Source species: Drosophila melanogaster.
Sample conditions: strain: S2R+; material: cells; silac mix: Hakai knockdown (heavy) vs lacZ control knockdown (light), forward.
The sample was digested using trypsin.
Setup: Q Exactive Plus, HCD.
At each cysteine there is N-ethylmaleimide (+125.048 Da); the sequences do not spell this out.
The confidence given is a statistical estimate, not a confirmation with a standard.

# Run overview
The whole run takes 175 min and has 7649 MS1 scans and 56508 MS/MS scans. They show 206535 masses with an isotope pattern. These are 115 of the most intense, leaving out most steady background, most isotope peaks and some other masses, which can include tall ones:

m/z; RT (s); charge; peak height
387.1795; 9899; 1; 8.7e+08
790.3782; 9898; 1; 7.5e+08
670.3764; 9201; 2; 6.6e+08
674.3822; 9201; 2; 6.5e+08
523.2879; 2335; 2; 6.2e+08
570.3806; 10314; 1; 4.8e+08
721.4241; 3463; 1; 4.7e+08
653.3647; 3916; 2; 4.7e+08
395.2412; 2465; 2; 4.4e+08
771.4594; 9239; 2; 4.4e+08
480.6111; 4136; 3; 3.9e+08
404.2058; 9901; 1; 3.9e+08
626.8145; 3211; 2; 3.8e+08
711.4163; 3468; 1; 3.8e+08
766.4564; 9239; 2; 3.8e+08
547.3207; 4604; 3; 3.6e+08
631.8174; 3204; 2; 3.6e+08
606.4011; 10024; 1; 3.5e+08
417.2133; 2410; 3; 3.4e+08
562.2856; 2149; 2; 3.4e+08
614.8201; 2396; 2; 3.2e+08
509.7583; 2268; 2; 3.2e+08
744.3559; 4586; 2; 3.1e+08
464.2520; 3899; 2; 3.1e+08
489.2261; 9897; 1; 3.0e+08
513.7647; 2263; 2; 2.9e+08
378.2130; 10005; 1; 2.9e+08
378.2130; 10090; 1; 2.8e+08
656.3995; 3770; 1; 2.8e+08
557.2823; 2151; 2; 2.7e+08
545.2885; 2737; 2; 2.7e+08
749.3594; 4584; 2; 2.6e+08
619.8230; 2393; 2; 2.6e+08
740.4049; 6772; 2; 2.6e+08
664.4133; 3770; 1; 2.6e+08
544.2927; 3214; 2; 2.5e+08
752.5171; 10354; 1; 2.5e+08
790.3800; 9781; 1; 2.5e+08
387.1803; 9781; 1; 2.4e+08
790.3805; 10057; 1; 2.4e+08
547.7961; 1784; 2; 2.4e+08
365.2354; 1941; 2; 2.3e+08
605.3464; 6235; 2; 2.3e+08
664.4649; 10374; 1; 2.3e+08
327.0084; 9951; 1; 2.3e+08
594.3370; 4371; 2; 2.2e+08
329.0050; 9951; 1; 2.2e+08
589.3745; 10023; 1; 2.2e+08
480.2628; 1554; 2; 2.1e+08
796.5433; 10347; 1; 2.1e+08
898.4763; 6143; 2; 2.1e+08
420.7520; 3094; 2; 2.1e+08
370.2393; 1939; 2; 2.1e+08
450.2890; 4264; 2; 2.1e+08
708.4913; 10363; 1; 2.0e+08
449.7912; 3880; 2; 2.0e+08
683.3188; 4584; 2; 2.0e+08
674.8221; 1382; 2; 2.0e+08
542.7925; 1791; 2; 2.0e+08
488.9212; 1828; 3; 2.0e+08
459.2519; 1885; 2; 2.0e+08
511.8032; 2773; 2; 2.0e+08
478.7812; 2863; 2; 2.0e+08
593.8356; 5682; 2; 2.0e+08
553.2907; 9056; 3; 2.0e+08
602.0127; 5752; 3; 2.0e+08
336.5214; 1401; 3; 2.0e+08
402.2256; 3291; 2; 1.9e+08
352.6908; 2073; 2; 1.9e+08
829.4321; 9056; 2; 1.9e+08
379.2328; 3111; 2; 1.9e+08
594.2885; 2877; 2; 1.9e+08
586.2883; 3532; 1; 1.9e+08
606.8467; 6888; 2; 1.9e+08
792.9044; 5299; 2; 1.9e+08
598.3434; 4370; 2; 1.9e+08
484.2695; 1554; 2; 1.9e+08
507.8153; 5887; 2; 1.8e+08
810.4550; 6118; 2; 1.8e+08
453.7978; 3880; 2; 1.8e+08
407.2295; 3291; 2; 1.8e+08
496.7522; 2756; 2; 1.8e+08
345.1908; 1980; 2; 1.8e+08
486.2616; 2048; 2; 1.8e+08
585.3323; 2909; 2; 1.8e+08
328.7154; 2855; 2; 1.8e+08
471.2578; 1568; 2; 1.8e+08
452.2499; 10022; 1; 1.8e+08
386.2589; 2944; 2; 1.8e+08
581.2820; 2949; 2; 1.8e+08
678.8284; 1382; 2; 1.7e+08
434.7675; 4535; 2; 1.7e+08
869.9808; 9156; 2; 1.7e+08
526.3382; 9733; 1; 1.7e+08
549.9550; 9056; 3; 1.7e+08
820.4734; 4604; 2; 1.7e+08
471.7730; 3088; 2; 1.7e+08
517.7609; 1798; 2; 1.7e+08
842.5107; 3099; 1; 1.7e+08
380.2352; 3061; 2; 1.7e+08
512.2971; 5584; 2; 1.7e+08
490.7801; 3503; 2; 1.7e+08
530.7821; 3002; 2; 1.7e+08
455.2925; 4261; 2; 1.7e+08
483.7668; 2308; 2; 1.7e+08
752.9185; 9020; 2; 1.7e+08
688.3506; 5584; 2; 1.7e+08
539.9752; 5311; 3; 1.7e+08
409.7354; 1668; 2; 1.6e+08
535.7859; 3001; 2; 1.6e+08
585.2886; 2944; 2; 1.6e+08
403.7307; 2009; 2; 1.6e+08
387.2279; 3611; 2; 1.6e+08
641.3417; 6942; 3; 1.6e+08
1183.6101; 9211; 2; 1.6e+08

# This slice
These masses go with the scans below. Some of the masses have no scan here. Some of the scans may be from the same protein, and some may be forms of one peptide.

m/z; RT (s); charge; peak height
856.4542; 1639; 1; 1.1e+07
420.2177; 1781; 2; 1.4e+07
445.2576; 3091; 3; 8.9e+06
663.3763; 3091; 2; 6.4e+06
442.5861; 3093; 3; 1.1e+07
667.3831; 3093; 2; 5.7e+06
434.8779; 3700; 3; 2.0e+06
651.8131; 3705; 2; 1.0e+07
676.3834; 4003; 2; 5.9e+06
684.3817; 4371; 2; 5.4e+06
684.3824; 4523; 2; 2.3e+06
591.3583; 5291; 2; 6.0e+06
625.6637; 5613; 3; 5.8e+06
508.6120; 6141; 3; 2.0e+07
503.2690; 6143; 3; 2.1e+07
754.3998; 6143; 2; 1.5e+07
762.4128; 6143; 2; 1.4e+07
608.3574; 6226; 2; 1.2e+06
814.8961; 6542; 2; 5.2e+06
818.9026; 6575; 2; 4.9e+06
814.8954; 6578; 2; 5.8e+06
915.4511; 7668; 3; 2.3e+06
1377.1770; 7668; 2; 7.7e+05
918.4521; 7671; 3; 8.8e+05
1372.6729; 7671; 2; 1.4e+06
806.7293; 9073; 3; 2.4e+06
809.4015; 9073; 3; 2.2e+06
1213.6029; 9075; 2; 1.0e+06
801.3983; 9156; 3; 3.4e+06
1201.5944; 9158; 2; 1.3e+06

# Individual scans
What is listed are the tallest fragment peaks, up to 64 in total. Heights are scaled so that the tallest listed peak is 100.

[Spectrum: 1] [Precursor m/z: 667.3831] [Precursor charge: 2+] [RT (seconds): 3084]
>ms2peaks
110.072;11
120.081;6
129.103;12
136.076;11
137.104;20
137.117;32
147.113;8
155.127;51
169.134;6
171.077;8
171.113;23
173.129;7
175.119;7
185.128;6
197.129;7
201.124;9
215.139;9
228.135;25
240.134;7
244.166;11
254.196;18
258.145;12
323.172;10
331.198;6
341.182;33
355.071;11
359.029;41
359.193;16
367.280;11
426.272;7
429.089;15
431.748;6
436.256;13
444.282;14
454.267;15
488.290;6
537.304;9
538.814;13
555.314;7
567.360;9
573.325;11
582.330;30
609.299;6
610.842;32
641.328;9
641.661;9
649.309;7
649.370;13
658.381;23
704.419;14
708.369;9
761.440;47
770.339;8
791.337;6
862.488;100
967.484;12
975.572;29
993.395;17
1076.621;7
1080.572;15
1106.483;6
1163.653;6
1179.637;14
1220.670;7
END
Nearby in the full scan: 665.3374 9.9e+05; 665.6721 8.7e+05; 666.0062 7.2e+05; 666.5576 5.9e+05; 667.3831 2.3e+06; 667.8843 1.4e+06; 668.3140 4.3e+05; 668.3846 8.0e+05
Hits:
1. LGSTITGHAELVK[Label:13C(6)15N(2)], 99%
From: Apoptosis inhibitor 5 homolog (cass, Q9V431)
Assignments: immonium H 110.07 | y1-H2O 137.12 | y1 155.13 | b2 171.11 | TI-H2O internal 197.13 | TI internal 215.14 | b3-H2O 240.13 | y2 254.20 | b3 258.15 | a4 331.20 | b4-H2O 341.18 | b4 359.19 | y3 367.28 | y8++ 431.75 | b5-H2O 454.27 | y9++ 488.29 | y10++ 538.81 | b6-H2O 555.31 | y5 567.36 | b6 573.33 | y11++ 582.33 | y12++ 610.84 | parent-H2O++ 658.38 | y6 704.42 | y7 761.44 | y8 862.49 | b10 967.48 | y9 975.57 | y10 1076.62 | b11 1080.57 | y11 1163.65 | b12 1179.64 | y12 1220.67

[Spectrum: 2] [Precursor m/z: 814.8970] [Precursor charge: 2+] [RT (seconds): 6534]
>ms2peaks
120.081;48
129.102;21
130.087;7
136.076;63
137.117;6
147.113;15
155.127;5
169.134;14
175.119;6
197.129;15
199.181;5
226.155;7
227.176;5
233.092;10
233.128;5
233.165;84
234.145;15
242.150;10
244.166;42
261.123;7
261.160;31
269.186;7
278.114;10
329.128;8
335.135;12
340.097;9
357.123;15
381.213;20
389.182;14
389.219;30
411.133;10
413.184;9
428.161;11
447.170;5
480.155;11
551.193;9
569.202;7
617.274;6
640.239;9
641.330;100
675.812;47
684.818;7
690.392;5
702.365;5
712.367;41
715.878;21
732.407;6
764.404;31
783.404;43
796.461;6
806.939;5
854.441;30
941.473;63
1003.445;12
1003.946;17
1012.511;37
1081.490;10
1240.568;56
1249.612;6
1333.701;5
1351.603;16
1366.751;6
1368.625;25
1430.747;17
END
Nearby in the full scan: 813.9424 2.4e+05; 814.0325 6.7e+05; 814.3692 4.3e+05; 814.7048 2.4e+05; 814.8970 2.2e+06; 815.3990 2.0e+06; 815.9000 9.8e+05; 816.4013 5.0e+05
Hits:
1. FIQCASAAAPYFSK, 99%
From: Apoptosis inhibitor 5 homolog (cass, Q9V431)
Assignments: immonium F 120.08 | y1-H2O 129.10 | y1-NH3 130.09 | immonium Y 136.08 | y1 147.11 | PY-CO internal 233.13 | a2 233.17 | y2 234.15 | IQ internal 242.15 | PY internal 261.12 | b2 261.16 | QC-CO internal 329.13 | QC internal 357.12 | y3 381.21 | b3 389.22 | QCA internal 428.16 | b4 617.27 | y5 641.33 | y12-H2O++ 675.81 | y12++ 684.82 | y6 712.37 | y7 783.40 | y8 854.44 | y9 941.47 | y10 1012.51 | y11 1240.57 | y12-NH3 1351.60 | y12 1368.63

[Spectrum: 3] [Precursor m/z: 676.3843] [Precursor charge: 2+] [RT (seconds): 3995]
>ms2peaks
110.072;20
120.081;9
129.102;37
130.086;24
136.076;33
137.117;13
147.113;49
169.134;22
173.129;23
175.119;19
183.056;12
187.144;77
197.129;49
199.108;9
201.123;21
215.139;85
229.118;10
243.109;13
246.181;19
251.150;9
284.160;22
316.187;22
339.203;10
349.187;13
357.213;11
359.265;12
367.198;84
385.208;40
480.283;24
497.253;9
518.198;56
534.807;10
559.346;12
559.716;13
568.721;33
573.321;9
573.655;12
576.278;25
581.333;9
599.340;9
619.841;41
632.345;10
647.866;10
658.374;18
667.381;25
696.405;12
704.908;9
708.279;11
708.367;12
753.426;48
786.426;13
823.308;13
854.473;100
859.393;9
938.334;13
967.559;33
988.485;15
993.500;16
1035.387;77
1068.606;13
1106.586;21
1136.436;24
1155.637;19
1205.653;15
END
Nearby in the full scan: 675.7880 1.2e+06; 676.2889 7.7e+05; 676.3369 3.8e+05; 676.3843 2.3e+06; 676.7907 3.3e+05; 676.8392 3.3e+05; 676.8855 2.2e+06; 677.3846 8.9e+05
Hits:
1. [Delta:H(2)C(2)]-LGSTITGHAELVK, 30%
From: Apoptosis inhibitor 5 homolog (cass, Q9V431), if the peptide is right
Assignments: immonium H 110.07 | y1-H2O 129.10 | y1-NH3 130.09 | y1 147.11 | a2 169.13 | TI-CO internal 187.14 | b2 197.13 | TI internal 215.14 | y2 246.18 | b3 284.16 | TIT internal 316.19 | a4 357.21 | y3 359.27 | b4-H2O 367.20 | b4 385.21 | b5-H2O 480.28 | b10++ 497.25 | y10++ 534.81 | y5 559.35 | b6-H2O 581.33 | b6 599.34 | parent-H2O++ 667.38 | y6 696.41 | y7 753.43 | y8 854.47 | y9 967.56 | b10 993.50 | y10 1068.61 | b11 1106.59 | y11 1155.64 | b12 1205.65

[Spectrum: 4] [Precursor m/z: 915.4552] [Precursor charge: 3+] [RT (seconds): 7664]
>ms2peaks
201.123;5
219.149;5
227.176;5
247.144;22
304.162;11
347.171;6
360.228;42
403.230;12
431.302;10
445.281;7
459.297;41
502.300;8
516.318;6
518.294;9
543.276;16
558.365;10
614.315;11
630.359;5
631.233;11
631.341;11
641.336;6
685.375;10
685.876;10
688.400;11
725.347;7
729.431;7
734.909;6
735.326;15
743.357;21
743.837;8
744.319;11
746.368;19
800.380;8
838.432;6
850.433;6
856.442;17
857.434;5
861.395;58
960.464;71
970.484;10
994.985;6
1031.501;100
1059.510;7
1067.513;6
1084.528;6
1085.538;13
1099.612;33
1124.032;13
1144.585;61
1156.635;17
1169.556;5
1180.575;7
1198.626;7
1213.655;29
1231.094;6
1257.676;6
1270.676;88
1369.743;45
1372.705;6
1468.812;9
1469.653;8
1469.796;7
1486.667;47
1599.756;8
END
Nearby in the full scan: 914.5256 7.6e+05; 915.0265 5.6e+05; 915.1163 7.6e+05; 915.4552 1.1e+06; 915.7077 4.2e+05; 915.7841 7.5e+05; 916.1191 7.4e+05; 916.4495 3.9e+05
Hits:
1. LATEQAELNNTDADIIAVDDEVVER at M+1, 99%
From: Apoptosis inhibitor 5 homolog (cass, Q9V431)
Assignments: II internal 227.18 | y2 304.16 | y3 403.23 | y4 502.30 | b5 543.28 | b6 614.32 | y5 631.34 | b7-H2O 725.35 | b7 743.36 | y6 746.37 | b8-H2O 838.43 | b8 856.44 | y7 861.40 | y8 960.46 | b9 970.48 | y9 1031.50 | b10 1084.53 | b10 M+1 1085.54 | y10 1144.59 | y11 1257.68 | y12 1372.71 | b14-NH3 1469.65 | b14 1486.67 | b15 1599.76

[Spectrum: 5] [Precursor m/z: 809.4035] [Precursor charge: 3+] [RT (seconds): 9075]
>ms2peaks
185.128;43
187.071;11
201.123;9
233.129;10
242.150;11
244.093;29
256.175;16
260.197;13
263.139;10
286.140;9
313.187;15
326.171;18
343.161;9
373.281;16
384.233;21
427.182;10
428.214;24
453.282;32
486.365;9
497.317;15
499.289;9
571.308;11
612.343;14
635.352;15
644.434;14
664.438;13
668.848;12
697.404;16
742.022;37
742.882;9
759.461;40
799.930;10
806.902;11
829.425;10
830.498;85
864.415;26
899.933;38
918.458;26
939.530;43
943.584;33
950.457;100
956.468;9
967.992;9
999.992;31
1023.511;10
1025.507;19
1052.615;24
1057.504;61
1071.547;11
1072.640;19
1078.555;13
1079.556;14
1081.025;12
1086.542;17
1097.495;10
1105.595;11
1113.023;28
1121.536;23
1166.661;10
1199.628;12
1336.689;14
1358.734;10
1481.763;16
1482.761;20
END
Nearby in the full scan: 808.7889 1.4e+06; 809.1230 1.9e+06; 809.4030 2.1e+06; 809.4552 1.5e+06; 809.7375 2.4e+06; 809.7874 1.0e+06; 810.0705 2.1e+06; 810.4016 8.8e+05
Hits:
1. ALQDVTADEFHLCM[Oxidation]TILGATK[Label:13C(6)15N(2)], 99%
From: Apoptosis inhibitor 5 homolog (cass, Q9V431)
Assignments: b2 185.13 | LGA internal 242.15 | y2 256.18 | b3 313.19 | QDV internal 343.16 | y4 384.23 | b4 428.21 | y5 497.32 | y11++ 668.85 | y13++ 806.90 | y14++ 864.42 | y15++ 899.93 | y16-CH4SO++ 918.46 | y16++ 950.46 | y17-CH4SO++ 967.99 | y17++ 999.99 | y18-CH4SO++ 1025.51 | y18++ 1057.50 | y9 1086.54 | y19-NH3++ 1113.02 | y19++ 1121.54 | y10 1199.63 | y11 1336.69

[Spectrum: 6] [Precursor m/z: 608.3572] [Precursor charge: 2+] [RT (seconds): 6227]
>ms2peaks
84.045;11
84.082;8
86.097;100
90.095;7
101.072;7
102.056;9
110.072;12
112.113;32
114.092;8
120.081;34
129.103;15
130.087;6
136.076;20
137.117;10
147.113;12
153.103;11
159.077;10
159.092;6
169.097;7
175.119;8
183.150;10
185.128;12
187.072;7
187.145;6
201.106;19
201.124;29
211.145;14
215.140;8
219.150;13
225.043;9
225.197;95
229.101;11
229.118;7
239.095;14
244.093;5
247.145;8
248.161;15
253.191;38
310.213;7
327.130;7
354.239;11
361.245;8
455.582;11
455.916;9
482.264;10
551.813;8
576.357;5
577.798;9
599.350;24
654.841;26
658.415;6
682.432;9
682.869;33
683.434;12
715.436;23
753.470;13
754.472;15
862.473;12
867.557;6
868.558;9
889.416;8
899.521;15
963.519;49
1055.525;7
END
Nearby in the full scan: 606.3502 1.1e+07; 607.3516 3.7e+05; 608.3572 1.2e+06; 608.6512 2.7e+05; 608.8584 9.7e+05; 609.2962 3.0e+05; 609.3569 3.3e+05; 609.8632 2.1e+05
Hits:
1. [Delta:H(2)C(2)]-LLTM[Oxidation]GPTVITK, 45%
From: Apoptosis inhibitor 5 homolog (cass, Q9V431), if the peptide is right
Assignments: immonium K-NH3 84.08 | immonium L/I 86.10 | a1 112.11 | y1-H2O 129.10 | y1-NH3 130.09 | y1 147.11 | LT-CO internal 187.15 | TV internal 201.12 | LT internal 215.14 | a2 225.20 | y2 248.16 | b2 253.19 | b3 354.24 | y3 361.25 | y9++ 482.26 | parent-CH4SO++ 576.36 | parent-H2O++ 599.35 | y6 658.42 | y7 715.44 | y8 862.47 | y9-CH4SO 899.52 | y9 963.52

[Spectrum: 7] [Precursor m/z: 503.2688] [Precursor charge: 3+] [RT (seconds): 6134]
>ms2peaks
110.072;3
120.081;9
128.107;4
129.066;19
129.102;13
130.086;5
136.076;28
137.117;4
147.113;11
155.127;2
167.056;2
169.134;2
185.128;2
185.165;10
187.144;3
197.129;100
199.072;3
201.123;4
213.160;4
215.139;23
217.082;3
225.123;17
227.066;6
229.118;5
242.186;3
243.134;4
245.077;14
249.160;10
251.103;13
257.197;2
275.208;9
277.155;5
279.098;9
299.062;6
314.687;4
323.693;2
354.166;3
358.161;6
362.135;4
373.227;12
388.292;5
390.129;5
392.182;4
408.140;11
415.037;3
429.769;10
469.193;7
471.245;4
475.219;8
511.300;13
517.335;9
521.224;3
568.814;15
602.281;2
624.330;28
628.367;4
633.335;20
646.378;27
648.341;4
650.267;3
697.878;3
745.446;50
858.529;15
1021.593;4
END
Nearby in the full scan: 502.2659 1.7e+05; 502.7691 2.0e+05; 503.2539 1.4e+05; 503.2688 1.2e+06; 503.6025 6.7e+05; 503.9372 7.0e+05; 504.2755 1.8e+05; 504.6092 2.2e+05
Hits:
1. EIEDYIVEEIKK, 99%
From: Apoptosis inhibitor 5 homolog (cass, Q9V431)
Assignments: y1-H2O 129.10 | y1-NH3 130.09 | immonium Y 136.08 | y1 147.11 | IV-CO internal 185.17 | VE-CO internal 201.12 | IV internal 213.16 | a2 215.14 | ED-CO internal 217.08 | b2-H2O 225.12 | ED-H2O internal 227.07 | VE internal 229.12 | IK internal 242.19 | b2 243.13 | ED internal 245.08 | YI-CO internal 249.16 | DY-CO internal 251.10 | y2-H2O 257.20 | y2 275.21 | YI internal 277.16 | DY internal 279.10 | y5-H2O++ 314.69 | y5++ 323.69 | b3-H2O 354.17 | IED internal 358.16 | y6++ 373.23 | y3 388.29 | EDY-H2O internal 390.13 | DYI internal 392.18 | EDY internal 408.14 | y7++ 429.77 | b4-H2O 469.19 | IVEE internal 471.25 | y8++ 511.30 | y4 517.34 | IEDY internal 521.22 | y9++ 568.81 | y10-H2O++ 624.33 | y5-H2O 628.37 | y10++ 633.34 | y5 646.38 | b5 650.27 | y6 745.45 | y7 858.53 | y8 1021.59

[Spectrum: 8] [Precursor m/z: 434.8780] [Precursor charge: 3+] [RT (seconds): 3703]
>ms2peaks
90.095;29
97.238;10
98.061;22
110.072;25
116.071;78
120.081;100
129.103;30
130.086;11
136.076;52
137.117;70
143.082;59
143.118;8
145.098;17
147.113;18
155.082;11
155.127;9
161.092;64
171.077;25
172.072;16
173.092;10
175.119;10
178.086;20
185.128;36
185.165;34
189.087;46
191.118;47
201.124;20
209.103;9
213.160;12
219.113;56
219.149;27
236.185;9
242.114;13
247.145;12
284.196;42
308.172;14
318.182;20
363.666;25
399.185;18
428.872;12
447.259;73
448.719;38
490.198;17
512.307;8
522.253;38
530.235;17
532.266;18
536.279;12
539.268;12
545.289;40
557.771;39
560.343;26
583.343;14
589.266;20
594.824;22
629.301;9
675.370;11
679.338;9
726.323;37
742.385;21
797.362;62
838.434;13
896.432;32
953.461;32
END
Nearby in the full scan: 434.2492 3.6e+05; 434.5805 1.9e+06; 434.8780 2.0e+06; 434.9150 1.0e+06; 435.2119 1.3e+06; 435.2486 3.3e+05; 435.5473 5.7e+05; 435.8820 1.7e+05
Hits:
1. STAFVAHVCDK, 99%
From: Apoptosis inhibitor 5 homolog (cass, Q9V431)
Assignments: immonium H 110.07 | immonium F 120.08 | y1-H2O 129.10 | y1-NH3 130.09 | y1 147.11 | a2 161.09 | b2-H2O 171.08 | b2 189.09 | b3-H2O 242.11 | VAH internal 308.17 | AFV internal 318.18 | y5++ 363.67 | y6++ 399.19 | parent-H2O+++ 428.87 | y7++ 448.72 | y3 490.20 | y8++ 522.25 | y9++ 557.77 | y4 589.27 | y5 726.32 | y6 797.36 | y7 896.43

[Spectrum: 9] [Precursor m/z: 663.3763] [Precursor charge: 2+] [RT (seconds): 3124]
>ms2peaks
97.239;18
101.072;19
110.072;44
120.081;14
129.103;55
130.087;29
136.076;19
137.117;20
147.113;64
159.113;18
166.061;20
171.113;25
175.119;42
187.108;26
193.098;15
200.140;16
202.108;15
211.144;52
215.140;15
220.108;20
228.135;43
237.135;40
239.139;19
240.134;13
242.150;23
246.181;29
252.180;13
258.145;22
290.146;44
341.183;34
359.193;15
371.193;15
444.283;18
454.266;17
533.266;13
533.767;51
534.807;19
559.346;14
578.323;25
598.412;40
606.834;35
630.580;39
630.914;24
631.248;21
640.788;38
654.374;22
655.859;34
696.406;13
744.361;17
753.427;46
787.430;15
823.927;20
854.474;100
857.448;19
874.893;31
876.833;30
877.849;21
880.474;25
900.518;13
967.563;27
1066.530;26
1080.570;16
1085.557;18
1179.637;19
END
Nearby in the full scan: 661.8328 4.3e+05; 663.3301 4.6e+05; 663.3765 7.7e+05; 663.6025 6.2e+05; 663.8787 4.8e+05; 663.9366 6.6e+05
Against scan 1, the neutral mass is about 8.01 Da lighter. The peaks in common include scan 1's b2, b3, b4, b11 and b12. Moved by the same mass: scan 1's y1 to 147.11, y2 to 246.18, y5 to 559.35, y6 to 696.41, y7 to 753.43.
Hits:
1. LGSTITGHAELVK, 99%
From: Apoptosis inhibitor 5 homolog (cass, Q9V431)
Assignments: immonium H 110.07 | y1-H2O 129.10 | y1-NH3 130.09 | y1 147.11 | b2 171.11 | b3-H2O 240.13 | y2 246.18 | b3 258.15 | b4-H2O 341.18 | b4 359.19 | b5-H2O 454.27 | y10++ 534.81 | y5 559.35 | y11++ 578.32 | y12++ 606.83 | parent-H2O++ 654.37 | y6 696.41 | y7 753.43 | y8 854.47 | y9 967.56 | b11 1080.57 | b12 1179.64

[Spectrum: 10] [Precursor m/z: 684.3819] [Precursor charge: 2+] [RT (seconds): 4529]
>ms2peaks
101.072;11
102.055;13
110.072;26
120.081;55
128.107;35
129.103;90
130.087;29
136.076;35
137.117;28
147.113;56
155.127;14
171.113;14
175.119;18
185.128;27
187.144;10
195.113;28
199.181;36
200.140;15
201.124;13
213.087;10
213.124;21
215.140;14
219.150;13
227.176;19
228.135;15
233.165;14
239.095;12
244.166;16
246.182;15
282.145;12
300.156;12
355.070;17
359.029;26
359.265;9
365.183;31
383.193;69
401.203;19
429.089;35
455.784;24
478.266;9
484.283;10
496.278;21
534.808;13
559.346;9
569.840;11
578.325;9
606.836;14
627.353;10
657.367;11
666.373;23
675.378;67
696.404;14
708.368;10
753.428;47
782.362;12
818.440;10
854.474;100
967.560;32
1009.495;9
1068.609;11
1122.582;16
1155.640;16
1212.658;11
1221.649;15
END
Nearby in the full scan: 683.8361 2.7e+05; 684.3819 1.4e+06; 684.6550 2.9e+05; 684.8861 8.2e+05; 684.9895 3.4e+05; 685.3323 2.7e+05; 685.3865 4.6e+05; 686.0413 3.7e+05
Relative to scan 9, the neutral mass is about 42.01 Da heavier. Recurring here: that scan's y5, y6, y7, y8, y9, y10++, y11++ and y12++. Shifted by that mass: that scan's b2 to 213.12, b3 to 300.16, b4 to 401.20, b11 to 1122.58, b12 to 1221.65.
Hits:
1. [Acetyl]-LGSTITGHAELVK, 85%
From: Apoptosis inhibitor 5 homolog (cass, Q9V431)
Assignments: immonium E 102.06 | immonium H 110.07 | a1 128.11 | y1-H2O 129.10 | y1-NH3 130.09 | y1 147.11 | a2 185.13 | TI-CO internal 187.14 | b2-H2O 195.11 | b2 213.12 | TI internal 215.14 | y2 246.18 | b3-H2O 282.15 | b3 300.16 | y3 359.27 | b4-H2O 383.19 | b4 401.20 | y9++ 484.28 | b5-H2O 496.28 | y10++ 534.81 | y5 559.35 | y11++ 578.33 | y12++ 606.84 | parent-H2O++ 675.38 | y6 696.40 | y7 753.43 | y8 854.47 | y9 967.56 | b10 1009.50 | y10 1068.61 | b11 1122.58 | y11 1155.64 | y12 1212.66 | b12 1221.65

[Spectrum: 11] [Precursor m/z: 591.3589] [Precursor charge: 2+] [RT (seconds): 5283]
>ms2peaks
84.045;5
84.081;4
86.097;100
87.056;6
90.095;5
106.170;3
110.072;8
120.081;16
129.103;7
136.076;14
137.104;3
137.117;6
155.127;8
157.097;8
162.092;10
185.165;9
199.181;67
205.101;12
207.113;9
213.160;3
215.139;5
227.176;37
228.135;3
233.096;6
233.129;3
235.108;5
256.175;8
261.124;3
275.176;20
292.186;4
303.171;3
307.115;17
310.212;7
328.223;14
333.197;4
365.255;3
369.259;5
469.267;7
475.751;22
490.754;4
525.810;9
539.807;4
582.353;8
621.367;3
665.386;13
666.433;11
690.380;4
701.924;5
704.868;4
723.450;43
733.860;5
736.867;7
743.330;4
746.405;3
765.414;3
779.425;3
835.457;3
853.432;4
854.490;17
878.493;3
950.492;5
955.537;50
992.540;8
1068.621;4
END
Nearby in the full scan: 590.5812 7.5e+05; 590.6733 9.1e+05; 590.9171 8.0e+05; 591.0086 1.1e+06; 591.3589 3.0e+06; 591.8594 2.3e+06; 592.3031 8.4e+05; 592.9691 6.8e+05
Hits:
1. LLTMGPTVITK[Label:13C(6)15N(2)], 99%
From: Apoptosis inhibitor 5 homolog (cass, Q9V431)
Assignments: immonium L/I 86.10 | y1-H2O 137.12 | y1 155.13 | VI-CO internal 185.17 | a2 199.18 | TM-CO internal 205.10 | VI internal 213.16 | LT internal 215.14 | b2 227.18 | TM internal 233.10 | y2 256.18 | b3-H2O 310.21 | b3 328.22 | y3 369.26 | y9-H2O++ 469.27 | y10-H2O++ 525.81 | parent-H2O++ 582.35 | y6 666.43 | y7 723.45 | y8 854.49 | y9 955.54 | y10 1068.62

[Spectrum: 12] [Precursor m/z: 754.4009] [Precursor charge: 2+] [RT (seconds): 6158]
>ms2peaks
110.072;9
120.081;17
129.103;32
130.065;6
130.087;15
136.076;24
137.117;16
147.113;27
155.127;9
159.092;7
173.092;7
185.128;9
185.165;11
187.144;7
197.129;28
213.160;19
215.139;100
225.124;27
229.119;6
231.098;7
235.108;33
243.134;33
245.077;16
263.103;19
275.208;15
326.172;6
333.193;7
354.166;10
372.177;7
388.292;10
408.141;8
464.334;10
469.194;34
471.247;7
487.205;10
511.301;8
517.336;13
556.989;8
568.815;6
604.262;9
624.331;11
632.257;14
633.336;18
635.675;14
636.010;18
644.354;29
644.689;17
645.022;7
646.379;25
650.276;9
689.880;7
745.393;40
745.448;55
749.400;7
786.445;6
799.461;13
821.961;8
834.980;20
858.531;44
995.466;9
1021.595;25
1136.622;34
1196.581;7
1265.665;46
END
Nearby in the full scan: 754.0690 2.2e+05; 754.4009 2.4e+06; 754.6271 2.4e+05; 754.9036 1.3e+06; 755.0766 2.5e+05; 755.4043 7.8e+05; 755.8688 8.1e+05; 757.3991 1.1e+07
Same neutral mass as scan 7, in a different charge state and at about the same time. Shared peaks include that scan's y4, y5, y6, y7, y8, y8++, y9++ and y10++.
Hits:
1. EIEDYIVEEIKK, 99%
From: Apoptosis inhibitor 5 homolog (cass, Q9V431)
Assignments: y1-H2O 129.10 | y1-NH3 130.09 | immonium Y 136.08 | y1 147.11 | IV-CO internal 185.17 | IV internal 213.16 | a2 215.14 | b2-H2O 225.12 | VE internal 229.12 | b2 243.13 | ED internal 245.08 | y2 275.21 | b3-H2O 354.17 | b3 372.18 | y3 388.29 | EDY internal 408.14 | b4-H2O 469.19 | IVEE internal 471.25 | b4 487.21 | y8++ 511.30 | y4 517.34 | y9++ 568.82 | y10-H2O++ 624.33 | b5-H2O 632.26 | y10++ 633.34 | y5 646.38 | y11++ 689.88 | parent-H2O++ 745.39 | y6 745.45 | y7 858.53 | y8 1021.60 | y9 1136.62 | y10 1265.67

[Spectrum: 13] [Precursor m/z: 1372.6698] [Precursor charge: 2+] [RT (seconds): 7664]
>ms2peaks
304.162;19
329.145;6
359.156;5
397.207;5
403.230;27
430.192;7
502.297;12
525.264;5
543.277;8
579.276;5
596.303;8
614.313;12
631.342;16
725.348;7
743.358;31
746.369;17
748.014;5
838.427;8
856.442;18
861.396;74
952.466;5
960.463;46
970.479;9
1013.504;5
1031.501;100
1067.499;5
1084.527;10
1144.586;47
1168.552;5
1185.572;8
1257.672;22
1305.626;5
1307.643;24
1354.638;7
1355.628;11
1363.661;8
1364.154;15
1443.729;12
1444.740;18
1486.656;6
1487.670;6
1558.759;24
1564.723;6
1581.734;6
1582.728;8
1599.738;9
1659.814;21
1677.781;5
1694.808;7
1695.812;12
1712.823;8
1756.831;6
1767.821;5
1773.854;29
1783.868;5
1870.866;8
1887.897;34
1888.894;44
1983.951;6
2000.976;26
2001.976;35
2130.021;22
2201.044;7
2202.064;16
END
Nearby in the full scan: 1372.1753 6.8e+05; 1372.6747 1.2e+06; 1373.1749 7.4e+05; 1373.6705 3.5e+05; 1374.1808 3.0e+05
Hits:
1. LATEQAELNNTDADIIAVDDEVVER at M+1, 99%
From: Apoptosis inhibitor 5 homolog (cass, Q9V431)
Assignments: y2 304.16 | EQA internal 329.15 | TEQ internal 359.16 | b4-H2O 397.21 | y3 403.23 | ATEQ internal 430.19 | y4 502.30 | b5-H2O 525.26 | b5 543.28 | b6-H2O 596.30 | b6 614.31 | y5 631.34 | b7-H2O 725.35 | b7 743.36 | y6 746.37 | b8-H2O 838.43 | b8 856.44 | y7 861.40 | b9-H2O 952.47 | y8 960.46 | b9 970.48 | y9 1031.50 | b10-NH3 1067.50 | b10 1084.53 | y10 1144.59 | b11-NH3 1168.55 | b11 1185.57 | y11 1257.67 | parent-NH3++ 1363.66 | parent-NH3++ M+1 1364.15 | y13 1443.73 | y13 M+1 1444.74 | b14 1486.66 | b14 M+1 1487.67 | y14 1558.76 | b15-H2O 1581.73 | b15-NH3 1582.73 | b15 1599.74 | y15 1659.81 | b16-H2O 1694.81 | b16-NH3 1695.81 | b16 1712.82 | y16-NH3 1756.83 | y16 1773.85 | b17 1783.87 | y17-NH3 1870.87 | y17 1887.90 | y17 M+1 1888.89 | y18-NH3 1983.95 | y18 2000.98 | y18 M+1 2001.98 | y19 2130.02 | y20 2201.04 | y20 M+1 2202.06

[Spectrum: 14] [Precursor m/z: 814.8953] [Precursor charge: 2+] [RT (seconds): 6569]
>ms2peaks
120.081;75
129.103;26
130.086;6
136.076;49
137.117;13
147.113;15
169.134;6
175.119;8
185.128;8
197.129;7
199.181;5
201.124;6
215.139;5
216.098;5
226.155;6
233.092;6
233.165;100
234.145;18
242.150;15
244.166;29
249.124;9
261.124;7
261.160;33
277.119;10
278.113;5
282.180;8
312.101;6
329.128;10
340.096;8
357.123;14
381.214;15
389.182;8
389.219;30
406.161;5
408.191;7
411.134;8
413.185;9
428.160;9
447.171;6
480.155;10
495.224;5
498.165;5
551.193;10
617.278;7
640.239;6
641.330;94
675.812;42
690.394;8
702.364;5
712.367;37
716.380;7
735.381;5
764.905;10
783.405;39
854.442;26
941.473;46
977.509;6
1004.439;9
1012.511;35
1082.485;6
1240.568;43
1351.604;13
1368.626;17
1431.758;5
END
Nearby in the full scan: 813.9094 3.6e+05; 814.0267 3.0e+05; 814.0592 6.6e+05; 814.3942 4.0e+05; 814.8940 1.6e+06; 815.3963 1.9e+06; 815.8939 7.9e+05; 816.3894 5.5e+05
Same precursor as scan 2. Shared peaks include that scan's y5, y6, y7, y8, y9, y10, y11 and y12.
Hits:
1. FIQCASAAAPYFSK, 99%
From: Apoptosis inhibitor 5 homolog (cass, Q9V431)
Assignments: immonium F 120.08 | y1-H2O 129.10 | y1-NH3 130.09 | immonium Y 136.08 | y1 147.11 | a2 233.17 | y2 234.15 | IQ internal 242.15 | PY internal 261.12 | b2 261.16 | QC-CO internal 329.13 | QC internal 357.12 | y3 381.21 | b3 389.22 | PYF internal 408.19 | QCA internal 428.16 | PYFS internal 495.22 | b4 617.28 | y5 641.33 | y12-H2O++ 675.81 | y6 712.37 | y7 783.41 | y8 854.44 | y9 941.47 | y10 1012.51 | y11 1240.57 | y12-NH3 1351.60 | y12 1368.63

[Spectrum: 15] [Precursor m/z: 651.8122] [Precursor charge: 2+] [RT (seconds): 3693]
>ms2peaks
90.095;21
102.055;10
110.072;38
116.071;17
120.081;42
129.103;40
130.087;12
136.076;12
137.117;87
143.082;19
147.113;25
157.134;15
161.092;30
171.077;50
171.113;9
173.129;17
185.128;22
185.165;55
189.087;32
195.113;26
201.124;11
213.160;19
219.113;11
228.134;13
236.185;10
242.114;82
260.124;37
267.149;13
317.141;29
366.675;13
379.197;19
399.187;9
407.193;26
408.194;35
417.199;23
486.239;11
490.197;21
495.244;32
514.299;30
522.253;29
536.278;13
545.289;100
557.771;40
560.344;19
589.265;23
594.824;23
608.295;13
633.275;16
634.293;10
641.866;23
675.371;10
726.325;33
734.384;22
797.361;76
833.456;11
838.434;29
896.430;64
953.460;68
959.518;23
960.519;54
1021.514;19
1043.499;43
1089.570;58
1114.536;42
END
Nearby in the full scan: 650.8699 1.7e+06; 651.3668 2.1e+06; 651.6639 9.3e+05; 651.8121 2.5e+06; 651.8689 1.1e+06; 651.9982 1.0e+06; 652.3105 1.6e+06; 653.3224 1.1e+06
Same neutral mass as scan 8, in a different charge state and at about the same time. Shared peaks include scan 8's y3, y4, y5, y6, y6++, y7, y8++ and y9++.
Hits:
1. STAFVAHVCDK, 99%
From: Apoptosis inhibitor 5 homolog (cass, Q9V431)
Assignments: immonium H 110.07 | immonium F 120.08 | y1-H2O 129.10 | y1-NH3 130.09 | y1 147.11 | a2 161.09 | b2-H2O 171.08 | VA internal 171.11 | b2 189.09 | AF internal 219.11 | b3-H2O 242.11 | b3 260.12 | a4 379.20 | y6++ 399.19 | b4 407.19 | y3 490.20 | y8++ 522.25 | y9++ 557.77 | y4 589.27 | y10++ 608.30 | y5 726.33 | y6 797.36 | y7 896.43 | y8 1043.50 | y9 1114.54

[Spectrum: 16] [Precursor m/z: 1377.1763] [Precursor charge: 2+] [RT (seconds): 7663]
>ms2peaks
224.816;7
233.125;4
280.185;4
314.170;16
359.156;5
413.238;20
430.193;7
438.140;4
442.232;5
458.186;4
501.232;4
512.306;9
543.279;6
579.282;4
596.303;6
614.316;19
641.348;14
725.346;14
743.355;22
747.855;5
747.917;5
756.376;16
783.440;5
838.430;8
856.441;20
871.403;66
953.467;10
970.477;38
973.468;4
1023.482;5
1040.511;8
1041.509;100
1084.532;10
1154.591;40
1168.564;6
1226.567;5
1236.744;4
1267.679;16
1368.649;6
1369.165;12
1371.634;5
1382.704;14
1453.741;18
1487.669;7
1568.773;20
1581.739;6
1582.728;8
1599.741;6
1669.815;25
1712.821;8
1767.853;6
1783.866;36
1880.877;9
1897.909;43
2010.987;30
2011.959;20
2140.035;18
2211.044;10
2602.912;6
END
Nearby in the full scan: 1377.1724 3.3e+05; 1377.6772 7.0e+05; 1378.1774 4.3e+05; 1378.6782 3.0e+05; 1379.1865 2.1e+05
Hits:
1. LATEQAELNNTDADIIAVDDEVVER[Label:13C(6)15N(4)], 99%
From: Apoptosis inhibitor 5 homolog (cass, Q9V431)
Assignments: y2 314.17 | TEQ internal 359.16 | y3 413.24 | ATEQ internal 430.19 | QAEL internal 442.23 | EQAE internal 458.19 | y4 512.31 | b5 543.28 | b6-H2O 596.30 | b6 614.32 | y5 641.35 | b7-H2O 725.35 | b7 743.36 | y6 756.38 | b8-H2O 838.43 | b8 856.44 | y7 871.40 | b9-NH3 953.47 | b9 970.48 | y9 1041.51 | b10 1084.53 | y10 1154.59 | y11 1267.68 | parent-NH3++ 1368.65 | b13 1371.63 | y12 1382.70 | y13 1453.74 | y14 1568.77 | b15-H2O 1581.74 | b15-NH3 1582.73 | b15 1599.74 | y15 1669.82 | b16 1712.82 | b17 1783.87 | y17-NH3 1880.88 | y17 1897.91 | y18 2010.99 | y19 2140.04 | y20 2211.04

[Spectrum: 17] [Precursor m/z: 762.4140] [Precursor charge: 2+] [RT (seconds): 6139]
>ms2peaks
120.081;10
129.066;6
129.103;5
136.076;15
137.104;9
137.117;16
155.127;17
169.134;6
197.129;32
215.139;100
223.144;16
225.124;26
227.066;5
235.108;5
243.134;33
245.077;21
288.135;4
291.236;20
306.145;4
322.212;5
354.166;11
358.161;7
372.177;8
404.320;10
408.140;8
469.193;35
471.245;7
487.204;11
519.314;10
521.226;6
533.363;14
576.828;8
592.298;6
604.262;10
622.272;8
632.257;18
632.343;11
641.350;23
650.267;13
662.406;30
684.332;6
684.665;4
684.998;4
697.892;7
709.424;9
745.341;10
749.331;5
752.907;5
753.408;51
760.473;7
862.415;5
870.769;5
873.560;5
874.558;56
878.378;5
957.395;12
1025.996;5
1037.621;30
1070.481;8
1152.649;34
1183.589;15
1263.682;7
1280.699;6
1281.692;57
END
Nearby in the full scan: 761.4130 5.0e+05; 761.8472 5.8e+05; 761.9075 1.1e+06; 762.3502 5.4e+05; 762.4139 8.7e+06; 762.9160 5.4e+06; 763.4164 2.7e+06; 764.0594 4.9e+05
Against scan 12, this peptide measures about 16.03 Da heavier. Recurring here: scan 12's b2, b3 and b4. Shifted by that mass: that scan's y2 to 291.24, y3 to 404.32, y4 to 533.36, y5 to 662.41, y7 to 874.56.
Hits:
1. EIEDYIVEEIK[Label:13C(6)15N(2)]K[Label:13C(6)15N(2)], 99%
From: Apoptosis inhibitor 5 homolog (cass, Q9V431)
Assignments: immonium Y 136.08 | y1-H2O 137.12 | y1 155.13 | a2 215.14 | b2-H2O 225.12 | ED-H2O internal 227.07 | b2 243.13 | ED internal 245.08 | y2 291.24 | b3-H2O 354.17 | IED internal 358.16 | b3 372.18 | y3 404.32 | EDY internal 408.14 | b4-H2O 469.19 | IVEE internal 471.25 | b4 487.20 | y8++ 519.31 | IEDY internal 521.23 | y4 533.36 | y9++ 576.83 | a5 622.27 | b5-H2O 632.26 | y10-H2O++ 632.34 | y10++ 641.35 | b5 650.27 | y5 662.41 | y11++ 697.89 | b6-H2O 745.34 | parent-H2O++ 753.41 | b7 862.42 | y7 874.56 | y8 1037.62 | y9 1152.65 | y10-H2O 1263.68 | y10 1281.69

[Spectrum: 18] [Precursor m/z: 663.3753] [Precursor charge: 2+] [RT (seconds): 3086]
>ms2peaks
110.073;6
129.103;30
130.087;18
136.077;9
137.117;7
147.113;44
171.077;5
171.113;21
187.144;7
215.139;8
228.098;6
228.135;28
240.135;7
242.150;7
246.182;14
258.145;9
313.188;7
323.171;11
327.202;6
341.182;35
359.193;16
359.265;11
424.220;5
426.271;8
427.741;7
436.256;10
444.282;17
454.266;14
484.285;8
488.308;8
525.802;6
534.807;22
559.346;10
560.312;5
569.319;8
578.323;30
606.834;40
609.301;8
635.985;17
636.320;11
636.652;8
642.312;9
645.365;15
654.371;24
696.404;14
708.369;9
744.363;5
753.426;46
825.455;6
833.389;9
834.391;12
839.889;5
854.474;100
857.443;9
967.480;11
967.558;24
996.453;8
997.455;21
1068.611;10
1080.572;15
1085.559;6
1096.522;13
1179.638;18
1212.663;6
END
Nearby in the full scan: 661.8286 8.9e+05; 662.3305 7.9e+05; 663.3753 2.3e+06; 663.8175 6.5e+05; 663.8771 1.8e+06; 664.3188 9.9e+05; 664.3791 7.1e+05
The same precursor as scan 9. The peaks in common include that scan's y5, y6, y7, y8, y9, y10++, y11++ and y12++.
Hits:
1. LGSTITGHAELVK, 99%
From: Apoptosis inhibitor 5 homolog (cass, Q9V431)
Assignments: immonium H 110.07 | y1-H2O 129.10 | y1-NH3 130.09 | y1 147.11 | b2 171.11 | TI-CO internal 187.14 | TI internal 215.14 | b3-H2O 240.14 | y2 246.18 | b3 258.15 | b4-H2O 341.18 | b4 359.19 | y3 359.27 | y8++ 427.74 | b5-H2O 454.27 | y9++ 484.29 | y4 488.31 | y10-H2O++ 525.80 | y10++ 534.81 | y5 559.35 | y11-H2O++ 569.32 | y11++ 578.32 | y12++ 606.83 | parent-H2O++ 654.37 | y6 696.40 | y7 753.43 | y8 854.47 | b10 967.48 | y9 967.56 | y10 1068.61 | b11 1080.57 | b12 1179.64 | y12 1212.66

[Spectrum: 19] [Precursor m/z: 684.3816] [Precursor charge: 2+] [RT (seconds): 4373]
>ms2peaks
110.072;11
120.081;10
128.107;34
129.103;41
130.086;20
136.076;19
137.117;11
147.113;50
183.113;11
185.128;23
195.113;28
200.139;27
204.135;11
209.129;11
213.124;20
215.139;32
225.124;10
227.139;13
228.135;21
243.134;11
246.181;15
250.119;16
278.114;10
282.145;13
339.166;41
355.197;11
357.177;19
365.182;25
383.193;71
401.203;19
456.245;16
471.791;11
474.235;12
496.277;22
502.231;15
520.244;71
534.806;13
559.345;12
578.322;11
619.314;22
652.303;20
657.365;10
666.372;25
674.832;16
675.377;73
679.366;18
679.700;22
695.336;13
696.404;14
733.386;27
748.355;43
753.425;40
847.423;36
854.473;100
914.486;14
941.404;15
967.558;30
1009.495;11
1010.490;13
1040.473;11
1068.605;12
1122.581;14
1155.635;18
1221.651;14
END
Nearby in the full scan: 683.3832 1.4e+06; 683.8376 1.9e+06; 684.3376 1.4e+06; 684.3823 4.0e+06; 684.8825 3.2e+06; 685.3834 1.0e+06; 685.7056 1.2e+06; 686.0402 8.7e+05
The same precursor as scan 10, but 3 min earlier. Shared peaks include scan 10's y6, y7, y8, y9, y10, y10++, y11 and y11++.
Hits:
1. [Acetyl]-LGSTITGHAELVK, 75%
From: Apoptosis inhibitor 5 homolog (cass, Q9V431), if the peptide is right
Assignments: immonium H 110.07 | a1 128.11 | y1-H2O 129.10 | y1-NH3 130.09 | y1 147.11 | a2 185.13 | b2-H2O 195.11 | b2 213.12 | TI internal 215.14 | EL-H2O internal 225.12 | EL internal 243.13 | y2 246.18 | b3-H2O 282.15 | b4-H2O 383.19 | b4 401.20 | b5-H2O 496.28 | y10++ 534.81 | y5 559.35 | y11++ 578.32 | parent-H2O++ 675.38 | y6 696.40 | y7 753.43 | y8 854.47 | y9 967.56 | b10 1009.50 | b10 M+1 1010.49 | y10 1068.61 | b11 1122.58 | y11 1155.64 | b12 1221.65

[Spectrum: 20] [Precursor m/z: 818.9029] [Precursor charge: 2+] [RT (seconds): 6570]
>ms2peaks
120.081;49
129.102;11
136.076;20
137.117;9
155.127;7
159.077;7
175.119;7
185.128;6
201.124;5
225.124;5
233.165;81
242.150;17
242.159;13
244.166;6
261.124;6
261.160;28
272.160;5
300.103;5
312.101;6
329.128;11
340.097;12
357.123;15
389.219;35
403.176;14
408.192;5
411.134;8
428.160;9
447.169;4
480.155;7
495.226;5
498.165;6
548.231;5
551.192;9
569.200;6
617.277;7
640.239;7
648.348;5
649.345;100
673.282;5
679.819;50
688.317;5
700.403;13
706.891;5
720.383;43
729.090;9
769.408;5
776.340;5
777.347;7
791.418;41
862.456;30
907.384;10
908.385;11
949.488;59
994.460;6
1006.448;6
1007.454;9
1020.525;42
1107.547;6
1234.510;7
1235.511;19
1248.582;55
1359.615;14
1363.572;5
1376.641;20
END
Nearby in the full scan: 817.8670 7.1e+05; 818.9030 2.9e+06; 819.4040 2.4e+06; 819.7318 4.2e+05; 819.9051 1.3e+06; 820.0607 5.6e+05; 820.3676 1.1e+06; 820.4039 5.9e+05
Compared with scan 2, the neutral mass is about 8.01 Da heavier. Recurring here: scan 2's b2, b3 and b4. Moved by the same mass: scan 2's y1 to 155.13, y2 to 242.16, y5 to 649.35, y6 to 720.38, y7 to 791.42.
Hits:
1. FIQCASAAAPYFSK[Label:13C(6)15N(2)], 99%
From: Apoptosis inhibitor 5 homolog (cass, Q9V431)
Assignments: immonium F 120.08 | immonium Y 136.08 | y1-H2O 137.12 | y1 155.13 | AS internal 159.08 | a2 233.17 | IQ internal 242.15 | y2 242.16 | PY internal 261.12 | b2 261.16 | CA internal 300.10 | QC-CO internal 329.13 | QC internal 357.12 | b3 389.22 | PYF internal 408.19 | QCA internal 428.16 | PYFS internal 495.23 | b4 617.28 | y5 649.35 | y12-H2O++ 679.82 | b5 688.32 | y6 720.38 | y7 791.42 | y8 862.46 | y9 949.49 | y10 1020.53 | b11 1248.58 | y12-NH3 1359.62 | y12 1376.64

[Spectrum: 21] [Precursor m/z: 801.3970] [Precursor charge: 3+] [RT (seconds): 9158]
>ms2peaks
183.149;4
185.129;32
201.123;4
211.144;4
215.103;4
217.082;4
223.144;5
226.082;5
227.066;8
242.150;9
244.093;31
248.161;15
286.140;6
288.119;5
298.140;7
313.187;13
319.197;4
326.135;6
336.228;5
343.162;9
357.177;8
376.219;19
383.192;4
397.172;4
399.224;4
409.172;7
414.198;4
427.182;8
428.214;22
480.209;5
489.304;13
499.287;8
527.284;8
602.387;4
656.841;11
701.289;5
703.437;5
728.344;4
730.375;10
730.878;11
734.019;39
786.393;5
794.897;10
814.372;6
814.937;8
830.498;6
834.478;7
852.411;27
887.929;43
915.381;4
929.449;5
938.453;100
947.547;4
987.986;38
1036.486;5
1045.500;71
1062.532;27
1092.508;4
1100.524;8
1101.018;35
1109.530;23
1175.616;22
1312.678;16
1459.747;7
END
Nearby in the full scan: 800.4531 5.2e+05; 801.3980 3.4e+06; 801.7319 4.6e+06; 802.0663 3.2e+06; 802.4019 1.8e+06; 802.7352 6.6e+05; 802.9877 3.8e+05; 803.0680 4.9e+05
Against scan 5, this peptide measures about 24.02 Da lighter. Recurring here: scan 5's b2, b3 and b4. Moved by the same mass, divided by the ion's charge: that scan's y9 to 1062.53, y10 to 1175.62, y11 to 1312.68, y11++ to 656.84, y13++ to 794.90.
Hits:
1. ALQDVTADEFHLCMTILGATK, 99%
From: Apoptosis inhibitor 5 homolog (cass, Q9V431)
Assignments: b2 185.13 | VT internal 201.12 | DV internal 215.10 | LQ internal 242.15 | QD internal 244.09 | y2 248.16 | TAD internal 288.12 | b3 313.19 | y3 319.20 | QDV internal 343.16 | LQD internal 357.18 | y4 376.22 | b4 428.21 | y5 489.30 | a5 499.29 | b5 527.28 | y6 602.39 | y11++ 656.84 | y7 703.44 | y12++ 730.38 | y12++ M+1 730.88 | y13++ 794.90 | y8 834.48 | y14++ 852.41 | y15++ 887.93 | y16-H2O++ 929.45 | y16++ 938.45 | y17++ 987.99 | y18-H2O++ 1036.49 | y18++ 1045.50 | y9 1062.53 | y19-H2O++ 1100.52 | y19-NH3++ 1101.02 | y19++ 1109.53 | y10 1175.62 | y11 1312.68 | y12 1459.75

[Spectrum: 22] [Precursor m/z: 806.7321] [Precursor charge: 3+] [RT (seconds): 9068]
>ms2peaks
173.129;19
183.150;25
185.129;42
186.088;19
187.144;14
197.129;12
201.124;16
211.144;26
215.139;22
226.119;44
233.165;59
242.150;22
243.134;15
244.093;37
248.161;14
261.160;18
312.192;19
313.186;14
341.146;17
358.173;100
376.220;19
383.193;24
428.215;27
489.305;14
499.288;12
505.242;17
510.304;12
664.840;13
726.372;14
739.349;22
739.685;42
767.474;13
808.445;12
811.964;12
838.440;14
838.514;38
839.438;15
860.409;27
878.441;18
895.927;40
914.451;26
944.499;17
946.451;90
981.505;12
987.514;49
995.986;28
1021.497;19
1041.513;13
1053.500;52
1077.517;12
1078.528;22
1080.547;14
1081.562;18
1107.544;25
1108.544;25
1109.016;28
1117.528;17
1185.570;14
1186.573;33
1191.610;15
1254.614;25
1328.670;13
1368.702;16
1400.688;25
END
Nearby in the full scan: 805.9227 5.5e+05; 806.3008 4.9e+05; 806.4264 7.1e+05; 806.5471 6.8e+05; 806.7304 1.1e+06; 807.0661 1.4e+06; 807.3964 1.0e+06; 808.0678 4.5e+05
Against scan 5, this peptide measures about 8.01 Da lighter. Shared peaks include scan 5's b2, b3 and b4. Shifted by that mass: scan 5's y2 to 248.16, y4 to 376.22, y5 to 489.31, y9 to 1078.53, y10 to 1191.61.
Hits:
1. ALQDVTADEFHLCM[Oxidation]TILGATK, 99%
From: Apoptosis inhibitor 5 homolog (cass, Q9V431)
Assignments: b2 185.13 | LGA internal 242.15 | y2 248.16 | b3 313.19 | y4 376.22 | b4 428.22 | y5 489.31 | y11++ 664.84 | y14++ 860.41 | y15++ 895.93 | y16-CH4SO++ 914.45 | y16++ 946.45 | y17++ 995.99 | y18-CH4SO++ 1021.50 | y18++ 1053.50 | y9 1078.53 | y19-NH3++ 1109.02 | y19++ 1117.53 | y10 1191.61 | y11 1328.67

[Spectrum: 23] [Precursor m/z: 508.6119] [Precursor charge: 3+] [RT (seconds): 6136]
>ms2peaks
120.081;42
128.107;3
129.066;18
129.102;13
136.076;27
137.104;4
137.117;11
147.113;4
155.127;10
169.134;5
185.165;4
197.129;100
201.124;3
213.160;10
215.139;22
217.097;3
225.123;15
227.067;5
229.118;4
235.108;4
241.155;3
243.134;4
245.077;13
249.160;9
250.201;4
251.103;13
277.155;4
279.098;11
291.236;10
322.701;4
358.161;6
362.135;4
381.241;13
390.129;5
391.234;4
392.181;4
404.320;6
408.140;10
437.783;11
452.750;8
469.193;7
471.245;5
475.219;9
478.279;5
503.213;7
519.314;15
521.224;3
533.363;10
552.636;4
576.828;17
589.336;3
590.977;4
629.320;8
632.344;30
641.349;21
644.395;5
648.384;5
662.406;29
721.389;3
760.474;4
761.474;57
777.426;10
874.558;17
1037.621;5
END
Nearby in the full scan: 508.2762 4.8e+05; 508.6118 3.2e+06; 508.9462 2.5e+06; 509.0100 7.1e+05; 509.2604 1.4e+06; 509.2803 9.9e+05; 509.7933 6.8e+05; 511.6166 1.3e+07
Same neutral mass as scan 17, at another charge and at about the same time. Shared peaks include scan 17's y3, y4, y5, y7, y8, y8++, y9++ and y10++.
Hits:
1. EIEDYIVEEIK[Label:13C(6)15N(2)]K[Label:13C(6)15N(2)], 99%
From: Apoptosis inhibitor 5 homolog (cass, Q9V431)
Assignments: immonium Y 136.08 | y1-H2O 137.12 | y1 155.13 | IV-CO internal 185.17 | VE-CO internal 201.12 | IV internal 213.16 | a2 215.14 | b2-H2O 225.12 | ED-H2O internal 227.07 | VE internal 229.12 | b2 243.13 | ED internal 245.08 | YI-CO internal 249.16 | IK[Label:13C(6)15N(2)] internal 250.20 | DY-CO internal 251.10 | YI internal 277.16 | DY internal 279.10 | y2 291.24 | y5-H2O++ 322.70 | IED internal 358.16 | y6++ 381.24 | EDY-H2O internal 390.13 | DYI internal 392.18 | y3 404.32 | EDY internal 408.14 | y7++ 437.78 | b4-H2O 469.19 | IVEE internal 471.25 | y8++ 519.31 | IEDY internal 521.22 | y4 533.36 | y9++ 576.83 | y10-H2O++ 632.34 | y10++ 641.35 | y5-H2O 644.40 | y5 662.41 | y6 761.47 | y7 874.56 | y8 1037.62

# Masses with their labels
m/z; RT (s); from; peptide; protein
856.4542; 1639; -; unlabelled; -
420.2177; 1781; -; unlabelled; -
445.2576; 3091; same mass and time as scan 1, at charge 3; LGSTITGHAELVK[Label:13C(6)15N(2)]; cass
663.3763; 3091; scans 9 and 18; LGSTITGHAELVK; cass
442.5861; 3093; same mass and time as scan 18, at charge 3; LGSTITGHAELVK; cass
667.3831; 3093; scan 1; LGSTITGHAELVK[Label:13C(6)15N(2)]; cass
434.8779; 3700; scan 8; STAFVAHVCDK; cass
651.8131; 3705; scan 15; STAFVAHVCDK; cass
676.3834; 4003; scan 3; [Delta:H(2)C(2)]-LGSTITGHAELVK (only a guess); cass, if the peptide is right
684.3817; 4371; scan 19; [Acetyl]-LGSTITGHAELVK (uncertain); cass, if the peptide is right
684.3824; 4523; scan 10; [Acetyl]-LGSTITGHAELVK; cass
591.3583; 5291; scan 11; LLTMGPTVITK[Label:13C(6)15N(2)]; cass
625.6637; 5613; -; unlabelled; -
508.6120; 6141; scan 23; EIEDYIVEEIK[Label:13C(6)15N(2)]K[Label:13C(6)15N(2)]; cass
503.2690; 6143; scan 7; EIEDYIVEEIKK; cass
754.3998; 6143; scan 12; EIEDYIVEEIKK; cass
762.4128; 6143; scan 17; EIEDYIVEEIK[Label:13C(6)15N(2)]K[Label:13C(6)15N(2)]; cass
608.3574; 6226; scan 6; [Delta:H(2)C(2)]-LLTM[Oxidation]GPTVITK (only a guess); cass, if the peptide is right
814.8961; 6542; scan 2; FIQCASAAAPYFSK; cass
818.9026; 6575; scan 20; FIQCASAAAPYFSK[Label:13C(6)15N(2)]; cass
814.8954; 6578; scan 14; FIQCASAAAPYFSK; cass
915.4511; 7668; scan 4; LATEQAELNNTDADIIAVDDEVVER at M+1; cass
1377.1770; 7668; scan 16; LATEQAELNNTDADIIAVDDEVVER[Label:13C(6)15N(4)]; cass
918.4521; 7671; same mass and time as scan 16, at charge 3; LATEQAELNNTDADIIAVDDEVVER[Label:13C(6)15N(4)]; cass
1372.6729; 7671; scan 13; LATEQAELNNTDADIIAVDDEVVER at M+1; cass
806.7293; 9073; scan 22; ALQDVTADEFHLCM[Oxidation]TILGATK; cass
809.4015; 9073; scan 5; ALQDVTADEFHLCM[Oxidation]TILGATK[Label:13C(6)15N(2)]; cass
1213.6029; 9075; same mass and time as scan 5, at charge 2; ALQDVTADEFHLCM[Oxidation]TILGATK[Label:13C(6)15N(2)]; cass
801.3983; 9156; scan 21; ALQDVTADEFHLCMTILGATK; cass
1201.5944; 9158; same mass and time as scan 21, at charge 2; ALQDVTADEFHLCMTILGATK; cass

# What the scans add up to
- Scans 1, 2, 4, 5, 7, 8, 9, 10, 11, 12, 13, 14, 15, 16, 17, 18, 20, 21, 22 and 23: 7 peptides of Apoptosis inhibitor 5 homolog (cass, Q9V431). These scans cover residues 161-256 and 260-270 of its 536 residues. Scans 3, 6 and 19 may belong here too.